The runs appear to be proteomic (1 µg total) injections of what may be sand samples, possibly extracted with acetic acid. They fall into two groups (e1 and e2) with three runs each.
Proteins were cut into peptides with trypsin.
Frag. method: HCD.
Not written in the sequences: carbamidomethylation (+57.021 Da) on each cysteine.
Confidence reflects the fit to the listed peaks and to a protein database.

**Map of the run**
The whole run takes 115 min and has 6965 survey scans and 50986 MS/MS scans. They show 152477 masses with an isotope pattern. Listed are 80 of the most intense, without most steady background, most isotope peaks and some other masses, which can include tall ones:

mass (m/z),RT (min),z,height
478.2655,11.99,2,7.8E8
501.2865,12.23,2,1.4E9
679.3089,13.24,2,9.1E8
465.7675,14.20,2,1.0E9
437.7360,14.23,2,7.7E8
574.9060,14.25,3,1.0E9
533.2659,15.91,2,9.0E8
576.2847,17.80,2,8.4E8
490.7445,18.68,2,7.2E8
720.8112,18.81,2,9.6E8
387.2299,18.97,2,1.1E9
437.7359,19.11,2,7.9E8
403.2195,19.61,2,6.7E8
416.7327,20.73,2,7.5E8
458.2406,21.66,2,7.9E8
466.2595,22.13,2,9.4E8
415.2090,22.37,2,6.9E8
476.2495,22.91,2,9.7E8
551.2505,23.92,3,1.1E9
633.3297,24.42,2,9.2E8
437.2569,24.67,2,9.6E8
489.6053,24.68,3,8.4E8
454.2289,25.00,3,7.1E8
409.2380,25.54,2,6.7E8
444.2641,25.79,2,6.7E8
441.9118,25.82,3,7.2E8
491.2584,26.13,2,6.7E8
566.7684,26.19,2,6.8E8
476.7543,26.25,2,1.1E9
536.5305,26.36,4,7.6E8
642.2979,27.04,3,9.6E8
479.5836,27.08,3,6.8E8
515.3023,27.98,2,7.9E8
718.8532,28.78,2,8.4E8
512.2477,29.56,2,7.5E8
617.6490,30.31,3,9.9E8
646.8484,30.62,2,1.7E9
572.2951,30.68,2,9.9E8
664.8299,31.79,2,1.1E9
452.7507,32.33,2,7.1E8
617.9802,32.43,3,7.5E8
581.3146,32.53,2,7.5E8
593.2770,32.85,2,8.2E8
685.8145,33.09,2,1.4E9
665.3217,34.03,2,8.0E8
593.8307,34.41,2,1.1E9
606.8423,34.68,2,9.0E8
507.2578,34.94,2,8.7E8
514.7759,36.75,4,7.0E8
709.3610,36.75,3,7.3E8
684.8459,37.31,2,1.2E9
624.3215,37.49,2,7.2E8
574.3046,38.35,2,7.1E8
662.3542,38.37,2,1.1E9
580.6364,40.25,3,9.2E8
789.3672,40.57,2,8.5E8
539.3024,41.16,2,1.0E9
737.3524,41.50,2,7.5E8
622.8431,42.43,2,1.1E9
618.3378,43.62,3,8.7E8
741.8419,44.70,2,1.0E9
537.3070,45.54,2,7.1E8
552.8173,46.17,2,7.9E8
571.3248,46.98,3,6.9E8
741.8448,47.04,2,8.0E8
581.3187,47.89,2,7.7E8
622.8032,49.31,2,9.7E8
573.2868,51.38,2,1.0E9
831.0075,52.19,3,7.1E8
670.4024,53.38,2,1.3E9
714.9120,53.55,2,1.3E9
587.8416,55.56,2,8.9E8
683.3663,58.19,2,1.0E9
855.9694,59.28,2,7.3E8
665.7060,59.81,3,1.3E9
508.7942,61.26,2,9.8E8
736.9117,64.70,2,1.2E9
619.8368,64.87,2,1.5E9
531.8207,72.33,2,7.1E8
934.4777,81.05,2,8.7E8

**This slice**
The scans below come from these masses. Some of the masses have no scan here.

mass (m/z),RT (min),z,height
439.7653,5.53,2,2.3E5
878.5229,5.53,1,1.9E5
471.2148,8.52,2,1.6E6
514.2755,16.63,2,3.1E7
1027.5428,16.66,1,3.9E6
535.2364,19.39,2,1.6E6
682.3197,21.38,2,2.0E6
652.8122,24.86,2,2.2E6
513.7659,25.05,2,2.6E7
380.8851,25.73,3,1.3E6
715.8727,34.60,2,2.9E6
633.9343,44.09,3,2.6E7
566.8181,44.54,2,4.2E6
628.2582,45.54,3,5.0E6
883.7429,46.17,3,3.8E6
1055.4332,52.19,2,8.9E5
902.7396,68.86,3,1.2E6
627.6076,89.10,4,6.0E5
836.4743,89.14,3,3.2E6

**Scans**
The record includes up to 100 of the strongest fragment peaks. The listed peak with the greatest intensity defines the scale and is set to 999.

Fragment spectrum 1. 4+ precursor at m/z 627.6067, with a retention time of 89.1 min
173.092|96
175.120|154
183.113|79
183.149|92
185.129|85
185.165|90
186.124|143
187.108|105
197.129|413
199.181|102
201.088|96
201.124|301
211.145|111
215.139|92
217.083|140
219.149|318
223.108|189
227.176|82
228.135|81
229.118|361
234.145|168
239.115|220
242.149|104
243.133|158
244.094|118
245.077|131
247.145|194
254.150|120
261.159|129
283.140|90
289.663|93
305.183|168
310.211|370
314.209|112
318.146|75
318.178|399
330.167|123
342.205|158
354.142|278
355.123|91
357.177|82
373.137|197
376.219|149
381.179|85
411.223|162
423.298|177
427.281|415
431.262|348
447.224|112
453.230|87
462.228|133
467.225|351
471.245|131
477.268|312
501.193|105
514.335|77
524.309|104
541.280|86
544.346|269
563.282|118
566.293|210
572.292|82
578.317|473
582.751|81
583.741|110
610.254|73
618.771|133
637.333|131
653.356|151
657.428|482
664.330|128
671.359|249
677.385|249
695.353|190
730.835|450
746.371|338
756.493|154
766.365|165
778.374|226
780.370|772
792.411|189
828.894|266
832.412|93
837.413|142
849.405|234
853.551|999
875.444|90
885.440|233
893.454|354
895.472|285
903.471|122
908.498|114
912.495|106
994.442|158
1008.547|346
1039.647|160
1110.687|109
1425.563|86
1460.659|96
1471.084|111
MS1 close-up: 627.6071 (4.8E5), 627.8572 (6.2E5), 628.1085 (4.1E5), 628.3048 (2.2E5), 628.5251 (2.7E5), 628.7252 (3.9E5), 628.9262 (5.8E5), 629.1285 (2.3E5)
Proposed sequence: VELESLLQDEQIASVPVLILGNK (99%)
Annotation:
- 201.12: a2
- 229.12: b2
- 261.16: y2
- 310.21: internal PVL
- 314.21: a3
- 318.18: y3
- 330.17: internal LES
- 342.21: b3
- 355.12: internal QDE-H2O
- 357.18: internal LQD
- 373.14: internal QDE
- 423.30: internal PVLI
- 427.28: y8(2+)
- 431.26: y4
- 453.23: b4-H2O
- 471.25: b4
- 501.19: internal QDEQ
- 544.35: y5
- 653.36: b6-H2O
- 657.43: y6
- 671.36: b6
- 756.49: y7
- 853.55: y8
- 895.47: b8-NH3
- 912.50: b8
- 1039.65: y10
- 1110.69: y11

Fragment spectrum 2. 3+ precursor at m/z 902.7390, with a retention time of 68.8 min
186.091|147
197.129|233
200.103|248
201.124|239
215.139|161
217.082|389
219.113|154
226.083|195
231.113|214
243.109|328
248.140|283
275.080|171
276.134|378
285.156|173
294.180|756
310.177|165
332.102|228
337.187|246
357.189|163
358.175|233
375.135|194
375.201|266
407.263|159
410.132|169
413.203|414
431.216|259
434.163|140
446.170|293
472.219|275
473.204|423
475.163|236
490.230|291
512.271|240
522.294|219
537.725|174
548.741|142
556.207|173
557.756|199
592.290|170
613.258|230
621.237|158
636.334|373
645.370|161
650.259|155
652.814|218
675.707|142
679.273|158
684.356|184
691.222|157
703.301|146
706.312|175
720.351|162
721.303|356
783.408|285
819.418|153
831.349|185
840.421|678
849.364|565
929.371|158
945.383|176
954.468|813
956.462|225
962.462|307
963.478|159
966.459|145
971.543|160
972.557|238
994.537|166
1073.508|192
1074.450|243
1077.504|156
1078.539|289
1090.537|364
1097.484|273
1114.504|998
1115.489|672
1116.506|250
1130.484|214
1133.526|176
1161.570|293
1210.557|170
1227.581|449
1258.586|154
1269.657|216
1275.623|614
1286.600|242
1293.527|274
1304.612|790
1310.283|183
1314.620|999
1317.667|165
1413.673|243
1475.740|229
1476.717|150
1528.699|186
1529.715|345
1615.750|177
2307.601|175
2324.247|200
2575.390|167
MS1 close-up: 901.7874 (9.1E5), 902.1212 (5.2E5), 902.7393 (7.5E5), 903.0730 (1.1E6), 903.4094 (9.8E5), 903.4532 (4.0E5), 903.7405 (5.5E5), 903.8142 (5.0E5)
Proposed sequence: QFVDCAQNQSDVSLCNGFNDIFK (99%)
Annotation:
- 200.10: internal AQ
- 201.12: internal SL
- 243.11: internal QN
- 248.14: a2
- 275.08: internal CN
- 276.13: b2
- 294.18: y2
- 332.10: internal CNG
- 357.19: b3-H2O
- 358.18: b3-NH3
- 375.14: internal VDC
- 375.20: b3
- 407.26: y3
- 446.17: internal VDCA
- 472.22: b4-H2O
- 473.20: b4-NH3
- 475.16: internal DCAQ
- 490.23: b4
- 522.29: y4
- 548.74: y9-H2O(2+)
- 557.76: y9(2+)
- 636.33: y5
- 650.26: b5
- 721.30: b6
- 783.41: y6
- 831.35: b7-H2O
- 840.42: y7
- 849.36: b7
- 945.38: b8-H2O
- 954.47: y8
- 1074.45: b9-NH3
- 1097.48: y9-NH3
- 1114.50: y9
- 1210.56: y10-NH3
- 1227.58: y10
- 1293.53: b11
- 1314.62: y11
- 1413.67: y12
- 1528.70: y13
- 1615.75: y14

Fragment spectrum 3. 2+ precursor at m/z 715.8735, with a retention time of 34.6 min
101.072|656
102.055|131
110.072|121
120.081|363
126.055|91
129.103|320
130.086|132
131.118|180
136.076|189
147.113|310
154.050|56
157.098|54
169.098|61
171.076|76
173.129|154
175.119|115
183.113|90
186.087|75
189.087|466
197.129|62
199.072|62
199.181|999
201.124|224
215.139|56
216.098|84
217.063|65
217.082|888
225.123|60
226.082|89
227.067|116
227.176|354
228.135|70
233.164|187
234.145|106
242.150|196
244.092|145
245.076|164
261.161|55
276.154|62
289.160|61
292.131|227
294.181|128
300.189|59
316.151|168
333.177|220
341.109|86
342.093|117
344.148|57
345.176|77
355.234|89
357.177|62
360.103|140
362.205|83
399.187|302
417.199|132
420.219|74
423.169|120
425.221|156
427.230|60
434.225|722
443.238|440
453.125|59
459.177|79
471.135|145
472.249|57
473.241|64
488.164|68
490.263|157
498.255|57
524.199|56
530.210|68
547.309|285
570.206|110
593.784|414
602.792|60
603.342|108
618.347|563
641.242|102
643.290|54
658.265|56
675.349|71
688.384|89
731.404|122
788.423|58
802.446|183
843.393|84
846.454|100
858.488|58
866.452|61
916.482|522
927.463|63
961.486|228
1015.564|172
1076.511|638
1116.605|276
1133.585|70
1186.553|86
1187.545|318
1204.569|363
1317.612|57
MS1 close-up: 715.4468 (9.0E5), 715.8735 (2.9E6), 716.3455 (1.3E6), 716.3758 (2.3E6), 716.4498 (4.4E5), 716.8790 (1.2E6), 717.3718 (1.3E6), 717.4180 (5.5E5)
Proposed sequence: ILQDDEVAITGEK (99%)
Annotation:
- 101.07: immonium Q
- 102.06: immonium E
- 129.10: y1-H2O
- 130.09: y1-NH3
- 147.11: y1
- 199.18: a2
- 227.18: b2
- 276.15: y2
- 316.15: y3-NH3
- 333.18: y3
- 342.09: internal DDE-H2O
- 344.15: internal DEV
- 355.23: b3
- 357.18: internal LQD
- 360.10: internal DDE
- 417.20: y4-NH3
- 434.23: y4
- 488.16: internal QDDE
- 547.31: y5
- 593.78: y11-H2O(2+)
- 602.79: y11(2+)
- 618.35: y6
- 846.45: y8
- 961.49: y9
- 1076.51: y10
- 1186.55: y11-H2O
- 1187.55: y11-NH3
- 1204.57: y11

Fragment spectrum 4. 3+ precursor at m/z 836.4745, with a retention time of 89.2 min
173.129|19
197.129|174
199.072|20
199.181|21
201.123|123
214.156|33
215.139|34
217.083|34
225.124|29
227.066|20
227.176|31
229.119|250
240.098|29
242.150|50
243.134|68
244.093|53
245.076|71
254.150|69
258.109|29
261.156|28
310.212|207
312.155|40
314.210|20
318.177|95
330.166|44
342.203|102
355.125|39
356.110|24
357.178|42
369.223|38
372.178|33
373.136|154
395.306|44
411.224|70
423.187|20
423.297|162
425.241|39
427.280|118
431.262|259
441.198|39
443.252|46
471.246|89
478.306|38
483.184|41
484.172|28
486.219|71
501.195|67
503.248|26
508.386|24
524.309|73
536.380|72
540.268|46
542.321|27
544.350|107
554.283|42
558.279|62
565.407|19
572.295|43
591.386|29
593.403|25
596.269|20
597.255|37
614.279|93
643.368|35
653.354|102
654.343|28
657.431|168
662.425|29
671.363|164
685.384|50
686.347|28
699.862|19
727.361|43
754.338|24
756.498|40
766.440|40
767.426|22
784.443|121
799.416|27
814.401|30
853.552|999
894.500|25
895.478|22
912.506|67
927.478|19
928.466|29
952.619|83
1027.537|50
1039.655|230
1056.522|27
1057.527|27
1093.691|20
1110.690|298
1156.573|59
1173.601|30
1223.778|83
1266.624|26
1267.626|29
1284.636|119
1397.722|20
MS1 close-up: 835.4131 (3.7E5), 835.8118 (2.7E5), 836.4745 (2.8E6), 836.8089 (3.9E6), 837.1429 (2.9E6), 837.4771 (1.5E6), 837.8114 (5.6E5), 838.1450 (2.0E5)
Same neutral mass as scan 1, at another charge and at about the same time. The peaks in common include that scan's y4, y5, y6, y7, y8, y8(2+), y10 and y11.
Proposed sequence: VELESLLQDEQIASVPVLILGNK (99%)
Annotation:
- 197.13: internal VP
- 199.07: internal ES-H2O
- 199.18: internal LL-CO
- 201.12: a2
- 214.16: internal LQ-CO
- 215.14: internal EL-CO
- 217.08: internal ES
- 225.12: internal EL-H2O
- 227.07: internal DE-H2O
- 227.18: internal LL
- 229.12: b2
- 240.10: internal EQ-H2O
- 242.15: internal LQ
- 243.13: internal EL
- 244.09: internal QD
- 245.08: internal DE
- 258.11: internal EQ
- 261.16: y2
- 310.21: internal PVL
- 312.16: internal LES-H2O
- 314.21: a3
- 318.18: y3
- 330.17: internal LES
- 342.20: b3
- 355.13: internal QDE-H2O
- 357.18: internal LQD
- 372.18: internal ELE
- 373.14: internal QDE
- 423.30: internal PVLI
- 427.28: y8(2+)
- 431.26: y4
- 443.25: a4
- 471.25: b4
- 486.22: internal LQDE
- 501.20: internal QDEQ
- 536.38: internal PVLIL
- 540.27: b5-H2O
- 544.35: y5
- 558.28: b5
- 593.40: internal PVLILG
- 643.37: a6
- 653.35: b6-H2O
- 657.43: y6
- 671.36: b6
- 756.50: y7
- 766.44: b7-H2O
- 784.44: b7
- 853.55: y8
- 894.50: b8-H2O
- 895.48: b8-NH3
- 912.51: b8
- 952.62: y9
- 1027.54: b9
- 1039.66: y10
- 1110.69: y11
- 1156.57: b10
- 1223.78: y12
- 1266.62: b11-H2O
- 1267.63: b11-H2O+i
- 1284.64: b11
- 1397.72: b12

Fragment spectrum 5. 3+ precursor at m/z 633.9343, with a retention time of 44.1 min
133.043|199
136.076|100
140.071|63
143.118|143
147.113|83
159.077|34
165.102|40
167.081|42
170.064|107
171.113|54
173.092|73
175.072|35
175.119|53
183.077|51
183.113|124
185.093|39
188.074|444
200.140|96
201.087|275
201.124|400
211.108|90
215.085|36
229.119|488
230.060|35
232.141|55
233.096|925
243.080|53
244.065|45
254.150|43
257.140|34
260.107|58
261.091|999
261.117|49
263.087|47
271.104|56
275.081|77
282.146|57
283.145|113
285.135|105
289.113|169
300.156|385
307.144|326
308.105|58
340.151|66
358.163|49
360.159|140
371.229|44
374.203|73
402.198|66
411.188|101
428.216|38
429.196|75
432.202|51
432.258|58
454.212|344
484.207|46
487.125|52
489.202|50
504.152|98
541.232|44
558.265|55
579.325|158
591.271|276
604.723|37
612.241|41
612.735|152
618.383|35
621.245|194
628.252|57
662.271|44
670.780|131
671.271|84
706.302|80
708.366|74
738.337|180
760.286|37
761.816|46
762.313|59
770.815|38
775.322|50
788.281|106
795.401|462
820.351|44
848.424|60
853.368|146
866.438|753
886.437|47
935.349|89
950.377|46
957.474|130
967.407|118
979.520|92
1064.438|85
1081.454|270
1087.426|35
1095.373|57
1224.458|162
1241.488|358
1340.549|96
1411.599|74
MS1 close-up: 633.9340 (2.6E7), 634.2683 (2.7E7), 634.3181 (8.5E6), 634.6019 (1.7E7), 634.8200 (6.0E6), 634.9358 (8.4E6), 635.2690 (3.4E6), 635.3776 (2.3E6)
Proposed sequence: MEVEAVCNNDFHFCK (99%)
Annotation:
- 133.04: immonium C(cam)
- 143.12: internal AV-CO
- 147.11: y1
- 171.11: internal AV
- 173.09: internal EA-CO
- 183.08: internal EA-H2O
- 201.09: internal EA
- 201.12: internal EV-CO
- 211.11: internal EV-H2O
- 229.12: internal EV
- 233.10: a2
- 243.08: b2-H2O
- 257.14: internal FH-CO
- 260.11: internal VC
- 261.09: b2
- 275.08: internal CN
- 282.15: internal VEA-H2O
- 285.14: internal FH
- 300.16: internal VEA
- 307.14: y2
- 308.11: internal FC
- 340.15: internal EVE-H2O
- 358.16: internal EVE
- 360.16: b3
- 429.20: internal EVEA
- 432.20: internal FHF
- 454.21: y3
- 484.21: y7(2+)
- 489.20: b4
- 504.15: internal CNND
- 541.23: y8(2+)
- 591.27: y4
- 612.24: y9-H2O(2+)
- 612.74: y9-NH3(2+)
- 621.25: y9(2+)
- 628.25: precursor-NH3(3+)
- 662.27: y10-NH3(2+)
- 670.78: y10(2+)
- 706.30: y11(2+)
- 738.34: y5
- 761.82: y12-H2O(2+)
- 762.31: y12-NH3(2+)
- 770.82: y12(2+)
- 820.35: y13(2+)
- 853.37: y6
- 950.38: y7-NH3
- 967.41: y7
- 1081.45: y8
- 1224.46: y9-NH3
- 1241.49: y9
- 1340.55: y10
- 1411.60: y11

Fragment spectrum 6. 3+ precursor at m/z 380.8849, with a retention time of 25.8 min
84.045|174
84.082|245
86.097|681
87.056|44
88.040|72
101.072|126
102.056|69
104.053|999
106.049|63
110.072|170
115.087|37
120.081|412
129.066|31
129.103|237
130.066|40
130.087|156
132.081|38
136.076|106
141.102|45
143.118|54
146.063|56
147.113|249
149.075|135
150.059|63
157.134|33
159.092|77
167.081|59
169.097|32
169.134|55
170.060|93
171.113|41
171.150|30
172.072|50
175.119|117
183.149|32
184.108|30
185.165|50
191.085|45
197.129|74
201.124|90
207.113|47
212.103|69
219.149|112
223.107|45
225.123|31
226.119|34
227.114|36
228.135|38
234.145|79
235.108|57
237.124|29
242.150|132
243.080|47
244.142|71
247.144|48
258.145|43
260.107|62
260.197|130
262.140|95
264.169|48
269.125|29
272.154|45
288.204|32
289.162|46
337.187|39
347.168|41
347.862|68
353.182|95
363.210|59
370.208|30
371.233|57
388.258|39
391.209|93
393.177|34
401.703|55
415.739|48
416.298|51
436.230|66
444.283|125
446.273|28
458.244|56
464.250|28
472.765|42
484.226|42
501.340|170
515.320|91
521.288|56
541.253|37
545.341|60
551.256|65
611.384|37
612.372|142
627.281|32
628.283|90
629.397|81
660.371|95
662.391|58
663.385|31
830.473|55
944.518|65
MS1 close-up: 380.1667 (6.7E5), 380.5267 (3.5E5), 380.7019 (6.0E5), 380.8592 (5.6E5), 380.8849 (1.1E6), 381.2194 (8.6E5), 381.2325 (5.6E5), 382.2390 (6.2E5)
Proposed sequence: VPNGLDELRK (99%)
Annotation:
- 84.05: immonium E-H2O
- 84.08: immonium K-NH3
- 86.10: immonium L/I
- 87.06: immonium N
- 88.04: immonium D
- 102.06: immonium E
- 129.10: y1-H2O
- 130.09: y1-NH3
- 147.11: y1
- 169.13: a2
- 197.13: b2
- 264.17: y4-H2O(2+)
- 347.86: y9(3+)
- 415.74: y7(2+)
- 416.30: y3
- 464.25: b5-NH3
- 472.77: y8(2+)
- 521.29: y9(2+)
- 545.34: y4
- 660.37: y5
- 830.47: y7
- 944.52: y8

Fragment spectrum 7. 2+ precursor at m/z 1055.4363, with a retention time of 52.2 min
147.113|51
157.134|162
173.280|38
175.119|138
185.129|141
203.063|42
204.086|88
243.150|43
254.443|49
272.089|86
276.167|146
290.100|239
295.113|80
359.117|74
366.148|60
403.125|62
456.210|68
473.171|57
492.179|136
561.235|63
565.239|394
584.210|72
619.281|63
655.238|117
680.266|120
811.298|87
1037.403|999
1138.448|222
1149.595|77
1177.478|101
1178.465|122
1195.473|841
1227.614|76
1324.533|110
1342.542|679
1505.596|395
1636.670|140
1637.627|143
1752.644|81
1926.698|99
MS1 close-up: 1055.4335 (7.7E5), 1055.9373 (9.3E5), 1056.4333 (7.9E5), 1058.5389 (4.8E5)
Proposed sequence: AISSDMYFGTPEMDCETR (99%)
Annotation:
- 157.13: a2
- 175.12: y1
- 185.13: b2
- 272.09: internal SSD-H2O
- 276.17: y2
- 290.10: internal SSD
- 295.11: internal MY
- 456.21: b5-H2O
- 473.17: internal PEMD
- 565.24: y4
- 680.27: y5
- 811.30: y6
- 1037.40: y8
- 1138.45: y9
- 1195.47: y10
- 1324.53: y11-H2O
- 1342.54: y11
- 1505.60: y12

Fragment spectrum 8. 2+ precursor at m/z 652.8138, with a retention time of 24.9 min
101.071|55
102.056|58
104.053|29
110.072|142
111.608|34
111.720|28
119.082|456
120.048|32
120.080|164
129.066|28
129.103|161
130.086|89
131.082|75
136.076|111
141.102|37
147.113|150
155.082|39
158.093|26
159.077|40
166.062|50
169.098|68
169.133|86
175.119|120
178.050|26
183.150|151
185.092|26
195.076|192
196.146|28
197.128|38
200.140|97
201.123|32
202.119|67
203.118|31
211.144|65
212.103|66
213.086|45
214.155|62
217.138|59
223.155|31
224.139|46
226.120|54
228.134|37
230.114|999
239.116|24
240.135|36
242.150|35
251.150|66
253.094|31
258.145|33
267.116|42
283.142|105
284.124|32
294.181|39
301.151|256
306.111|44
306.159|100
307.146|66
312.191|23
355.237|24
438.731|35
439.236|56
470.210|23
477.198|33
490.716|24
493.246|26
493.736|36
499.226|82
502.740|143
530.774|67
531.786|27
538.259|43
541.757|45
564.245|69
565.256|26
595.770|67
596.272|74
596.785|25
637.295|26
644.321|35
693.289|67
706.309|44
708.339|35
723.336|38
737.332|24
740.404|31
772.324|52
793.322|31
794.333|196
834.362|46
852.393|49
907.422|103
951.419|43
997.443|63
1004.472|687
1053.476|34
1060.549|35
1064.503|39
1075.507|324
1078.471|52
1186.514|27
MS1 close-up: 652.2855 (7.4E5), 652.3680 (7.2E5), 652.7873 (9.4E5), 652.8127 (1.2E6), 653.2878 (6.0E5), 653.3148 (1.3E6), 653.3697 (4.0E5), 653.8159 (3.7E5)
Proposed sequence: TQAPLTEEEMR (99%)
Annotation:
- 101.07: immonium Q
- 102.06: immonium E
- 104.05: immonium M
- 141.10: internal AP-CO
- 158.09: y1-NH3
- 169.10: internal AP
- 175.12: y1
- 183.15: internal PL-CO
- 202.12: a2
- 211.14: internal PL
- 212.10: b2-H2O
- 213.09: b2-NH3
- 230.11: b2
- 283.14: b3-H2O
- 284.12: b3-NH3
- 294.18: internal PLT-H2O
- 301.15: b3
- 306.16: y2
- 312.19: internal PLT
- 493.74: y8-H2O(2+)
- 502.74: y8(2+)
- 538.26: y9(2+)
- 564.25: y4
- 693.29: y5
- 794.33: y6
- 907.42: y7
- 1004.47: y8
- 1075.51: y9

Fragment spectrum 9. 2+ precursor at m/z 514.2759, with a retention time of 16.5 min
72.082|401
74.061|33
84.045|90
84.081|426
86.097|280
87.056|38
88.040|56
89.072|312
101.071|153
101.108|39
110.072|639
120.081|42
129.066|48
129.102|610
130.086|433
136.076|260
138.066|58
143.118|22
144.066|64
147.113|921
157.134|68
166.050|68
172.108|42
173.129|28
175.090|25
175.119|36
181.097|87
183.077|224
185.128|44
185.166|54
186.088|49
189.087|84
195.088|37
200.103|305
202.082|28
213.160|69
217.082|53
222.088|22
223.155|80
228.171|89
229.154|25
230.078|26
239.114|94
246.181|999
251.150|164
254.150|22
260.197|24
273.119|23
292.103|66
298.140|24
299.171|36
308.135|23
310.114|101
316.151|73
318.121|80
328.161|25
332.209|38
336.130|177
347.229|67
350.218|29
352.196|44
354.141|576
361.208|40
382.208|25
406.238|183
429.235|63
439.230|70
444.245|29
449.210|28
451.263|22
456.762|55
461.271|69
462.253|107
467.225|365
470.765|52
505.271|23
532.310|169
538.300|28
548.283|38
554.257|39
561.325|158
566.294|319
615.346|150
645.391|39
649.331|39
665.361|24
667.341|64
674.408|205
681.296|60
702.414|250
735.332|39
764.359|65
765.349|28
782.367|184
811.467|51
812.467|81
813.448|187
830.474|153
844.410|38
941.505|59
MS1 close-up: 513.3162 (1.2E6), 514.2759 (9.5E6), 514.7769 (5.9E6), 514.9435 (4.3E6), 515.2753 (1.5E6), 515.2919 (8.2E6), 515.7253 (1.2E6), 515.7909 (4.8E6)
Proposed sequence: DTHLVTDVK (99%)
Annotation:
- 72.08: immonium V
- 74.06: immonium T
- 84.08: immonium K-NH3
- 86.10: immonium L/I
- 88.04: a1
- 101.11: immonium K
- 110.07: immonium H
- 129.10: y1-H2O
- 130.09: y1-NH3
- 147.11: y1
- 185.17: internal LV-CO
- 189.09: a2
- 213.16: internal LV
- 217.08: b2
- 223.16: internal HL-CO
- 228.17: y2-H2O
- 229.15: y2-NH3
- 239.11: internal TH
- 246.18: y2
- 251.15: internal HL
- 298.14: internal VTD-H2O
- 316.15: internal VTD
- 336.13: b3-H2O
- 350.22: internal HLV
- 352.20: internal THL
- 354.14: b3
- 361.21: y3
- 406.24: y7(2+)
- 429.24: internal LVTD
- 439.23: a4
- 444.25: y4-H2O
- 449.21: b4-H2O
- 451.26: internal THLV
- 456.76: y8(2+)
- 462.25: y4
- 467.23: b4
- 505.27: precursor-H2O(2+)
- 538.30: a5
- 548.28: b5-H2O
- 561.33: y5
- 566.29: b5
- 649.33: b6-H2O
- 667.34: b6
- 674.41: y6
- 764.36: b7-H2O
- 782.37: b7
- 811.47: y7

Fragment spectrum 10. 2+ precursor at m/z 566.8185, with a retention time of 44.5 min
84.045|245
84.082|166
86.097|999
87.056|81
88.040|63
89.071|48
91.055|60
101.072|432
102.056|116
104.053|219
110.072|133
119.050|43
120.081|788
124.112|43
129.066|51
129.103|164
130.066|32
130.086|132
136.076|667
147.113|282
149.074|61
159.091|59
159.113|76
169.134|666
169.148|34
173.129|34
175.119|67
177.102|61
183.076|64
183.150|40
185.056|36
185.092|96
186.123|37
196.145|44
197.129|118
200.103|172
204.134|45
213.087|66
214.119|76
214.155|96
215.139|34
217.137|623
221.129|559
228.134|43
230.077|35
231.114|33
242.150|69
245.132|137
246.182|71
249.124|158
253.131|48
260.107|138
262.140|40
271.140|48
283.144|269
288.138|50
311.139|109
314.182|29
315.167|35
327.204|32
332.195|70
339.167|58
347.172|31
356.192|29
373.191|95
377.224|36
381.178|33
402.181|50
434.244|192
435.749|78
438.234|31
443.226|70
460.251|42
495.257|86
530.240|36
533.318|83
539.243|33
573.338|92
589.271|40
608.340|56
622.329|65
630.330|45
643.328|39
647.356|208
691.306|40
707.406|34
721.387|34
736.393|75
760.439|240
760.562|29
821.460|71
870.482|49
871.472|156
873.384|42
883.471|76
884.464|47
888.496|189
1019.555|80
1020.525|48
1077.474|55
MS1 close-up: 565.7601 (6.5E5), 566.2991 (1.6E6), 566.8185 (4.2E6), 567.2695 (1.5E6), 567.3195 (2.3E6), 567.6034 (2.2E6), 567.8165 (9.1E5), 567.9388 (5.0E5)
Proposed sequence: IMQINVGMVK (99%)
Annotation:
- 84.05: immonium Q-NH3
- 84.08: immonium K-NH3
- 86.10: immonium L/I
- 87.06: immonium N
- 101.07: immonium Q
- 104.05: immonium M
- 129.10: y1-H2O
- 130.09: y1-NH3
- 147.11: y1
- 217.14: a2
- 245.13: b2
- 246.18: y2
- 271.14: internal NVG
- 288.14: internal VGM
- 327.20: internal INV
- 356.19: internal QIN
- 373.19: b3
- 377.22: y3
- 402.18: internal NVGM
- 434.24: y4
- 630.33: y6-NH3
- 647.36: y6
- 760.44: y7
- 871.47: y8-NH3
- 888.50: y8
Further peaks fit a co-eluting peptide: TFFYLQQGK (2+), giving y2 204.13, b2 249.12, y3 332.20, y4 460.25, y5 573.34, y7 883.47

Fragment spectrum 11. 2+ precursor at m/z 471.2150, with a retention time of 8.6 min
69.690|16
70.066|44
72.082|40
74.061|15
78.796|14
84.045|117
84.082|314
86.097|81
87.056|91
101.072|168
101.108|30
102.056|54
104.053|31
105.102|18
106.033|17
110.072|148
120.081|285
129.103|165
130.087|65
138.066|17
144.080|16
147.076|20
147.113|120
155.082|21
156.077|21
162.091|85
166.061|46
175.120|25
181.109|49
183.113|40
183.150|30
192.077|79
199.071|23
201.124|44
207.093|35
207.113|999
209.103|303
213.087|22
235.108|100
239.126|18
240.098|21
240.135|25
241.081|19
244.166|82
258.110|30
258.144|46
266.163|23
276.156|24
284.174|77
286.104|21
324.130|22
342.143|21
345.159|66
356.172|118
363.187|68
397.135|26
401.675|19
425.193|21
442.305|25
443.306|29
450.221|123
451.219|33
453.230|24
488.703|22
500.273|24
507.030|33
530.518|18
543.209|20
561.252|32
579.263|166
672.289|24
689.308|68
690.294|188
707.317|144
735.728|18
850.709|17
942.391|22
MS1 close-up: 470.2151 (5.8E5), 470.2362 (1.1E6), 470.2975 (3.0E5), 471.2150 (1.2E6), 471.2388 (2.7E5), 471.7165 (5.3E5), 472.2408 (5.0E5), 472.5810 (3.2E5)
Proposed sequence: SFQESSEK (99%)
Annotation:
- 84.05: immonium E-H2O
- 84.08: immonium K-NH3
- 101.07: immonium Q
- 101.11: immonium K
- 102.06: immonium E
- 120.08: immonium F
- 129.10: y1-H2O
- 130.09: y1-NH3
- 147.11: y1
- 207.11: a2
- 235.11: b2
- 240.10: internal QE-H2O
- 258.11: internal QE
- 258.14: y2-H2O
- 276.16: y2
- 345.16: b3-H2O
- 363.19: y3
- 450.22: y4
- 561.25: y5-H2O
- 579.26: y5
- 689.31: y6-H2O
- 690.29: y6-NH3
- 707.32: y6

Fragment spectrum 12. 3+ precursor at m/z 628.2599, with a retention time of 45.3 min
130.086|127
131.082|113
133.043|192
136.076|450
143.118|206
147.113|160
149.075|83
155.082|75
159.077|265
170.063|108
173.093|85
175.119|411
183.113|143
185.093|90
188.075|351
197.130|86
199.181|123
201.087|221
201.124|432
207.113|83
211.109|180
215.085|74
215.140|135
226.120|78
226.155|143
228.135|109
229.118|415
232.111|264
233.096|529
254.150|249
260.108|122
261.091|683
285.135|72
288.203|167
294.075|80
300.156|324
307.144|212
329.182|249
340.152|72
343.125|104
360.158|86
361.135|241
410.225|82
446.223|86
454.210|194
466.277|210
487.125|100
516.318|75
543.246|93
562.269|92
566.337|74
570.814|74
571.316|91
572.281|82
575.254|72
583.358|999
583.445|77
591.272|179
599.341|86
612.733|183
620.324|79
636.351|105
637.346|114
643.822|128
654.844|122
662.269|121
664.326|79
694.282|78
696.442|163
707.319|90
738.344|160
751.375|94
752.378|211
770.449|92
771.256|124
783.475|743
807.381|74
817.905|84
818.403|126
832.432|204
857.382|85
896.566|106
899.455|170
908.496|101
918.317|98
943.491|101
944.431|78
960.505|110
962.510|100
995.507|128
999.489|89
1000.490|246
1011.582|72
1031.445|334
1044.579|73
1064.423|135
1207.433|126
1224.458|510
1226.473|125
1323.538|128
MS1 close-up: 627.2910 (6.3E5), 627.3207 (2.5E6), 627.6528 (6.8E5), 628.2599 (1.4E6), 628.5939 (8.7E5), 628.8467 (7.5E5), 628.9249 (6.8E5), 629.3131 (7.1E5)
Proposed sequence: MEVEAVCN[Ammonia-loss]NDFHFCK (35%) / MEVEAVCNN[Ammonia-loss]DFHFCK (35%) / anything else (30%)
Annotation (best match):
- 130.09: y1-NH3
- 133.04: immonium C(cam)
- 147.11: y1
- 233.10: a2
- 261.09: b2
- 300.16: internal VEA
- 307.14: y2
- 360.16: b3
- 454.21: y3
- 487.13: internal CN[Ammonia-loss]ND
- 591.27: y4
- 612.73: y9(2+)
- 662.27: y10(2+)
- 738.34: y5
- 1064.42: y8
- 1207.43: y9-NH3
- 1224.46: y9
- 1323.54: y10

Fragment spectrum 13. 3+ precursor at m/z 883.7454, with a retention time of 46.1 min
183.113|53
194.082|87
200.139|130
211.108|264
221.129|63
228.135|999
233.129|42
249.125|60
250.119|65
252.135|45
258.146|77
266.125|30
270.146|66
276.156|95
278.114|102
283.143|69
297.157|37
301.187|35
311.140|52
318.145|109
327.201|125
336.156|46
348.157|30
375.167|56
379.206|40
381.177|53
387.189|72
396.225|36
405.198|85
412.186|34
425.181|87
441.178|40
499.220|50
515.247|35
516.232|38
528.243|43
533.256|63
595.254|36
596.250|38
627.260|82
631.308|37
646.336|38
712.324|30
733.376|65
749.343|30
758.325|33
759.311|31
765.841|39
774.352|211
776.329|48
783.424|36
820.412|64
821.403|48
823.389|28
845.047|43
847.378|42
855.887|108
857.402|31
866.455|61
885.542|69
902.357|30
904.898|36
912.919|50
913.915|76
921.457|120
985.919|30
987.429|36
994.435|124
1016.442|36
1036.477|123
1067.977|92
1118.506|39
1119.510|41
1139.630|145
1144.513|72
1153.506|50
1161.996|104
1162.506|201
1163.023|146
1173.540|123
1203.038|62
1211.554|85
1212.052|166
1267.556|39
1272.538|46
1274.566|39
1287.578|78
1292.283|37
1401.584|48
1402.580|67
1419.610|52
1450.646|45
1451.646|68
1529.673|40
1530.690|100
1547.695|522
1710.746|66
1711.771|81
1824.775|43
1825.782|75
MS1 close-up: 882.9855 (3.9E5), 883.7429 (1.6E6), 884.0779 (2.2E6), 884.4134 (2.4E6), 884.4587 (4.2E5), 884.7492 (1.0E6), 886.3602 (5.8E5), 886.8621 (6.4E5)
Proposed sequence: VQVSTFYNYPYNHDTSSLQEEK (99%)
Annotation:
- 200.14: a2
- 211.11: b2-NH3
- 221.13: internal TF-CO
- 228.14: b2
- 249.13: internal TF
- 250.12: internal YN-CO
- 258.15: y2-H2O
- 276.16: y2
- 278.11: internal YN
- 283.14: internal FY-CO
- 311.14: internal FY
- 318.15: internal STF-H2O
- 327.20: b3
- 336.16: internal STF
- 375.17: internal NYP
- 387.19: y3-H2O
- 396.23: b4-H2O
- 405.20: y3
- 412.19: internal TFY
- 425.18: internal FYN
- 441.18: internal YNY
- 499.22: internal STFY
- 515.25: y4-H2O
- 516.23: y4-NH3
- 533.26: y4
- 646.34: y5
- 733.38: y6
- 765.84: y13-NH3(2+)
- 774.35: y13(2+)
- 820.41: y7
- 847.38: y14-NH3(2+)
- 855.89: y14(2+)
- 912.92: y15(2+)
- 921.46: y8
- 985.92: y16-NH3(2+)
- 994.44: y16(2+)
- 1036.48: y9
- 1067.98: y17(2+)
- 1118.51: y18(2+)
- 1153.51: y19-NH3(2+)
- 1162.00: y19(2+)
- 1162.51: y19(2+)+i
- 1173.54: y10
- 1203.04: y20-NH3(2+)
- 1211.55: y20(2+)
- 1212.05: y20(2+)+i
- 1287.58: y11
- 1450.65: y12
- 1451.65: y12+i
- 1529.67: y13-H2O
- 1530.69: y13-NH3
- 1547.70: y13
- 1710.75: y14
- 1711.77: b14-NH3
- 1824.78: y15
- 1825.78: y15+i

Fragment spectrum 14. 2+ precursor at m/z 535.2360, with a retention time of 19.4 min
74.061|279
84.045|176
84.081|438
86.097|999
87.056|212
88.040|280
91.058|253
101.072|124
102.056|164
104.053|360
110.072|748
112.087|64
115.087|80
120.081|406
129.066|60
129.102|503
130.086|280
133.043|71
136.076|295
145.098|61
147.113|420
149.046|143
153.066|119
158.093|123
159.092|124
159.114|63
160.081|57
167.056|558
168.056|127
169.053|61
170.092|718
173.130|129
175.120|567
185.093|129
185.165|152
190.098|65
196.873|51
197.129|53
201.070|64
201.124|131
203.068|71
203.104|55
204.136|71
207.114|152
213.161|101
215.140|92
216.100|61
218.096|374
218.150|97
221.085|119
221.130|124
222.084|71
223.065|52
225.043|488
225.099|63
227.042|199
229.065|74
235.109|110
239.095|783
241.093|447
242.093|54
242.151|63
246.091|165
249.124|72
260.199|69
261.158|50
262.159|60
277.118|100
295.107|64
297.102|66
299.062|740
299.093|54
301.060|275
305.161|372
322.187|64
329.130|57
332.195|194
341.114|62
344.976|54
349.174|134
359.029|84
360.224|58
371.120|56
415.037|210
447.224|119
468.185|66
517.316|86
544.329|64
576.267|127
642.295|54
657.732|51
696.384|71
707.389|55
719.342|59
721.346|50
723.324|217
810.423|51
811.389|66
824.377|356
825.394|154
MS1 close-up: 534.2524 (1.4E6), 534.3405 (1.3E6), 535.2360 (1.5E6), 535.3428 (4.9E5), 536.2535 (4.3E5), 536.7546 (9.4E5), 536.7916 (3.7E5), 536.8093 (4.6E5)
Proposed sequence: NMTFEDNAK (99%)
Annotation:
- 74.06: immonium T
- 84.05: immonium E-H2O
- 84.08: immonium K-NH3
- 87.06: a1
- 88.04: immonium D
- 102.06: immonium E
- 104.05: immonium M
- 120.08: immonium F
- 129.10: y1-H2O
- 130.09: y1-NH3
- 147.11: y1
- 201.12: y2-NH3
- 218.10: a2
- 218.15: y2
- 229.07: b2-NH3
- 246.09: b2
- 329.13: b3-H2O
- 332.20: y3
- 447.22: y4
- 576.27: y5
- 723.32: y6
- 824.38: y7

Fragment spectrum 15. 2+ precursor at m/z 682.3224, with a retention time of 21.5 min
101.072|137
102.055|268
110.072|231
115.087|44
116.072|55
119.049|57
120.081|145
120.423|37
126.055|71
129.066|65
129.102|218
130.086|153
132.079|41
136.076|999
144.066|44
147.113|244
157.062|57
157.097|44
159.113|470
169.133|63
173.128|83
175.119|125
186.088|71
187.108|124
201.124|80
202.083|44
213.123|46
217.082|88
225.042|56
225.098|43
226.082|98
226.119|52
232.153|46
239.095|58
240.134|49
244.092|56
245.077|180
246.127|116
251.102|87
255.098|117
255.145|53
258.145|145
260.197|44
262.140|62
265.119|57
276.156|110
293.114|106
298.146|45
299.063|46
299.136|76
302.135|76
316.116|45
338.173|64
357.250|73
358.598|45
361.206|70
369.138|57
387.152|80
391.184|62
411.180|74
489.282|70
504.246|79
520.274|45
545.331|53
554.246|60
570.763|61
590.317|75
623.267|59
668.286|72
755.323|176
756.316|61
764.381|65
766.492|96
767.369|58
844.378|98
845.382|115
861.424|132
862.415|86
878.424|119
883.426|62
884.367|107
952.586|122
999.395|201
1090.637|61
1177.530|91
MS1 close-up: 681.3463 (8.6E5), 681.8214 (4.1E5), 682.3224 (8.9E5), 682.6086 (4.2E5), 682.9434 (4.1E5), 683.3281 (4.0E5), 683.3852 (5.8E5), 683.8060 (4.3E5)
Proposed sequence: [Acetyl]-TENVNSSGDSAIK (90%)
Annotation:
- 102.06: immonium E
- 116.07: a1
- 129.10: y1-H2O
- 130.09: y1-NH3
- 144.07: b1
- 147.11: y1
- 255.10: b2-H2O
- 260.20: y2
- 369.14: b3-H2O
- 387.15: b3
- 590.32: y6
- 756.32: b7-H2O
- 764.38: y8
- 878.42: y9
Further peaks fit a co-eluting peptide: KSDYESSSDYESNYDEK (3+), giving y2 276.16, y3 391.18, y4 554.25, b5 623.27, y5 668.29, y6 755.32, b8 884.37, b9 999.40

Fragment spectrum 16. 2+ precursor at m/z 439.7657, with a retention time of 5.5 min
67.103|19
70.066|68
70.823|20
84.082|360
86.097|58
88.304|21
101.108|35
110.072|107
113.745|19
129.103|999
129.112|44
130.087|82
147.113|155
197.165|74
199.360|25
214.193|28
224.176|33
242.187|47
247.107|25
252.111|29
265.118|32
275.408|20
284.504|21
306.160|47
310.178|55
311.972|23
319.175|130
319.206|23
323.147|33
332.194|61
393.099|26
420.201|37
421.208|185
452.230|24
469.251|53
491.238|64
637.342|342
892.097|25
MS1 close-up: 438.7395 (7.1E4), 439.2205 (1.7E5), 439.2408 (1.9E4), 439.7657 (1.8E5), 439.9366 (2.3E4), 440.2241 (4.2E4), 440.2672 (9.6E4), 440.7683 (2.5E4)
Proposed sequence: KIPAHNAK (98%)
Annotation:
- 70.07: immonium P
- 84.08: immonium K-NH3
- 86.10: immonium L/I
- 101.11: a1
- 110.07: immonium H
- 129.10: y1-H2O
- 130.09: y1-NH3
- 147.11: y1
- 214.19: a2
- 224.18: b2-H2O
- 242.19: b2
- 319.18: y6(2+)
- 323.15: internal AHN
- 332.19: y3
- 420.20: internal PAHN
- 452.23: y4-NH3
- 469.25: y4
- 491.24: internal PAHNA
- 637.34: y6

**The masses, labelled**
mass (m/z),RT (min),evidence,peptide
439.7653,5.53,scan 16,KIPAHNAK
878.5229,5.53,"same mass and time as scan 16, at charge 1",KIPAHNAK
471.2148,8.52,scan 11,SFQESSEK
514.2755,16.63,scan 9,DTHLVTDVK
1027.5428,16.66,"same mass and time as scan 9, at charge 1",DTHLVTDVK
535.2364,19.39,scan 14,NMTFEDNAK
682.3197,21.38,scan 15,[Acetyl]-TENVNSSGDSAIK
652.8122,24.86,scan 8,TQAPLTEEEMR
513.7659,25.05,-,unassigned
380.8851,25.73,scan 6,VPNGLDELRK
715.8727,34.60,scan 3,ILQDDEVAITGEK
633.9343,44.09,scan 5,MEVEAVCNNDFHFCK
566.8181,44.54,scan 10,IMQINVGMVK
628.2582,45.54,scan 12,MEVEAVCN[Ammonia-loss]NDFHFCK (only a guess)
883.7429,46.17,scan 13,VQVSTFYNYPYNHDTSSLQEEK
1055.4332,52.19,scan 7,AISSDMYFGTPEMDCETR
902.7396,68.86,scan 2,QFVDCAQNQSDVSLCNGFNDIFK
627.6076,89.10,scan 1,VELESLLQDEQIASVPVLILGNK
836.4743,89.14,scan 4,VELESLLQDEQIASVPVLILGNK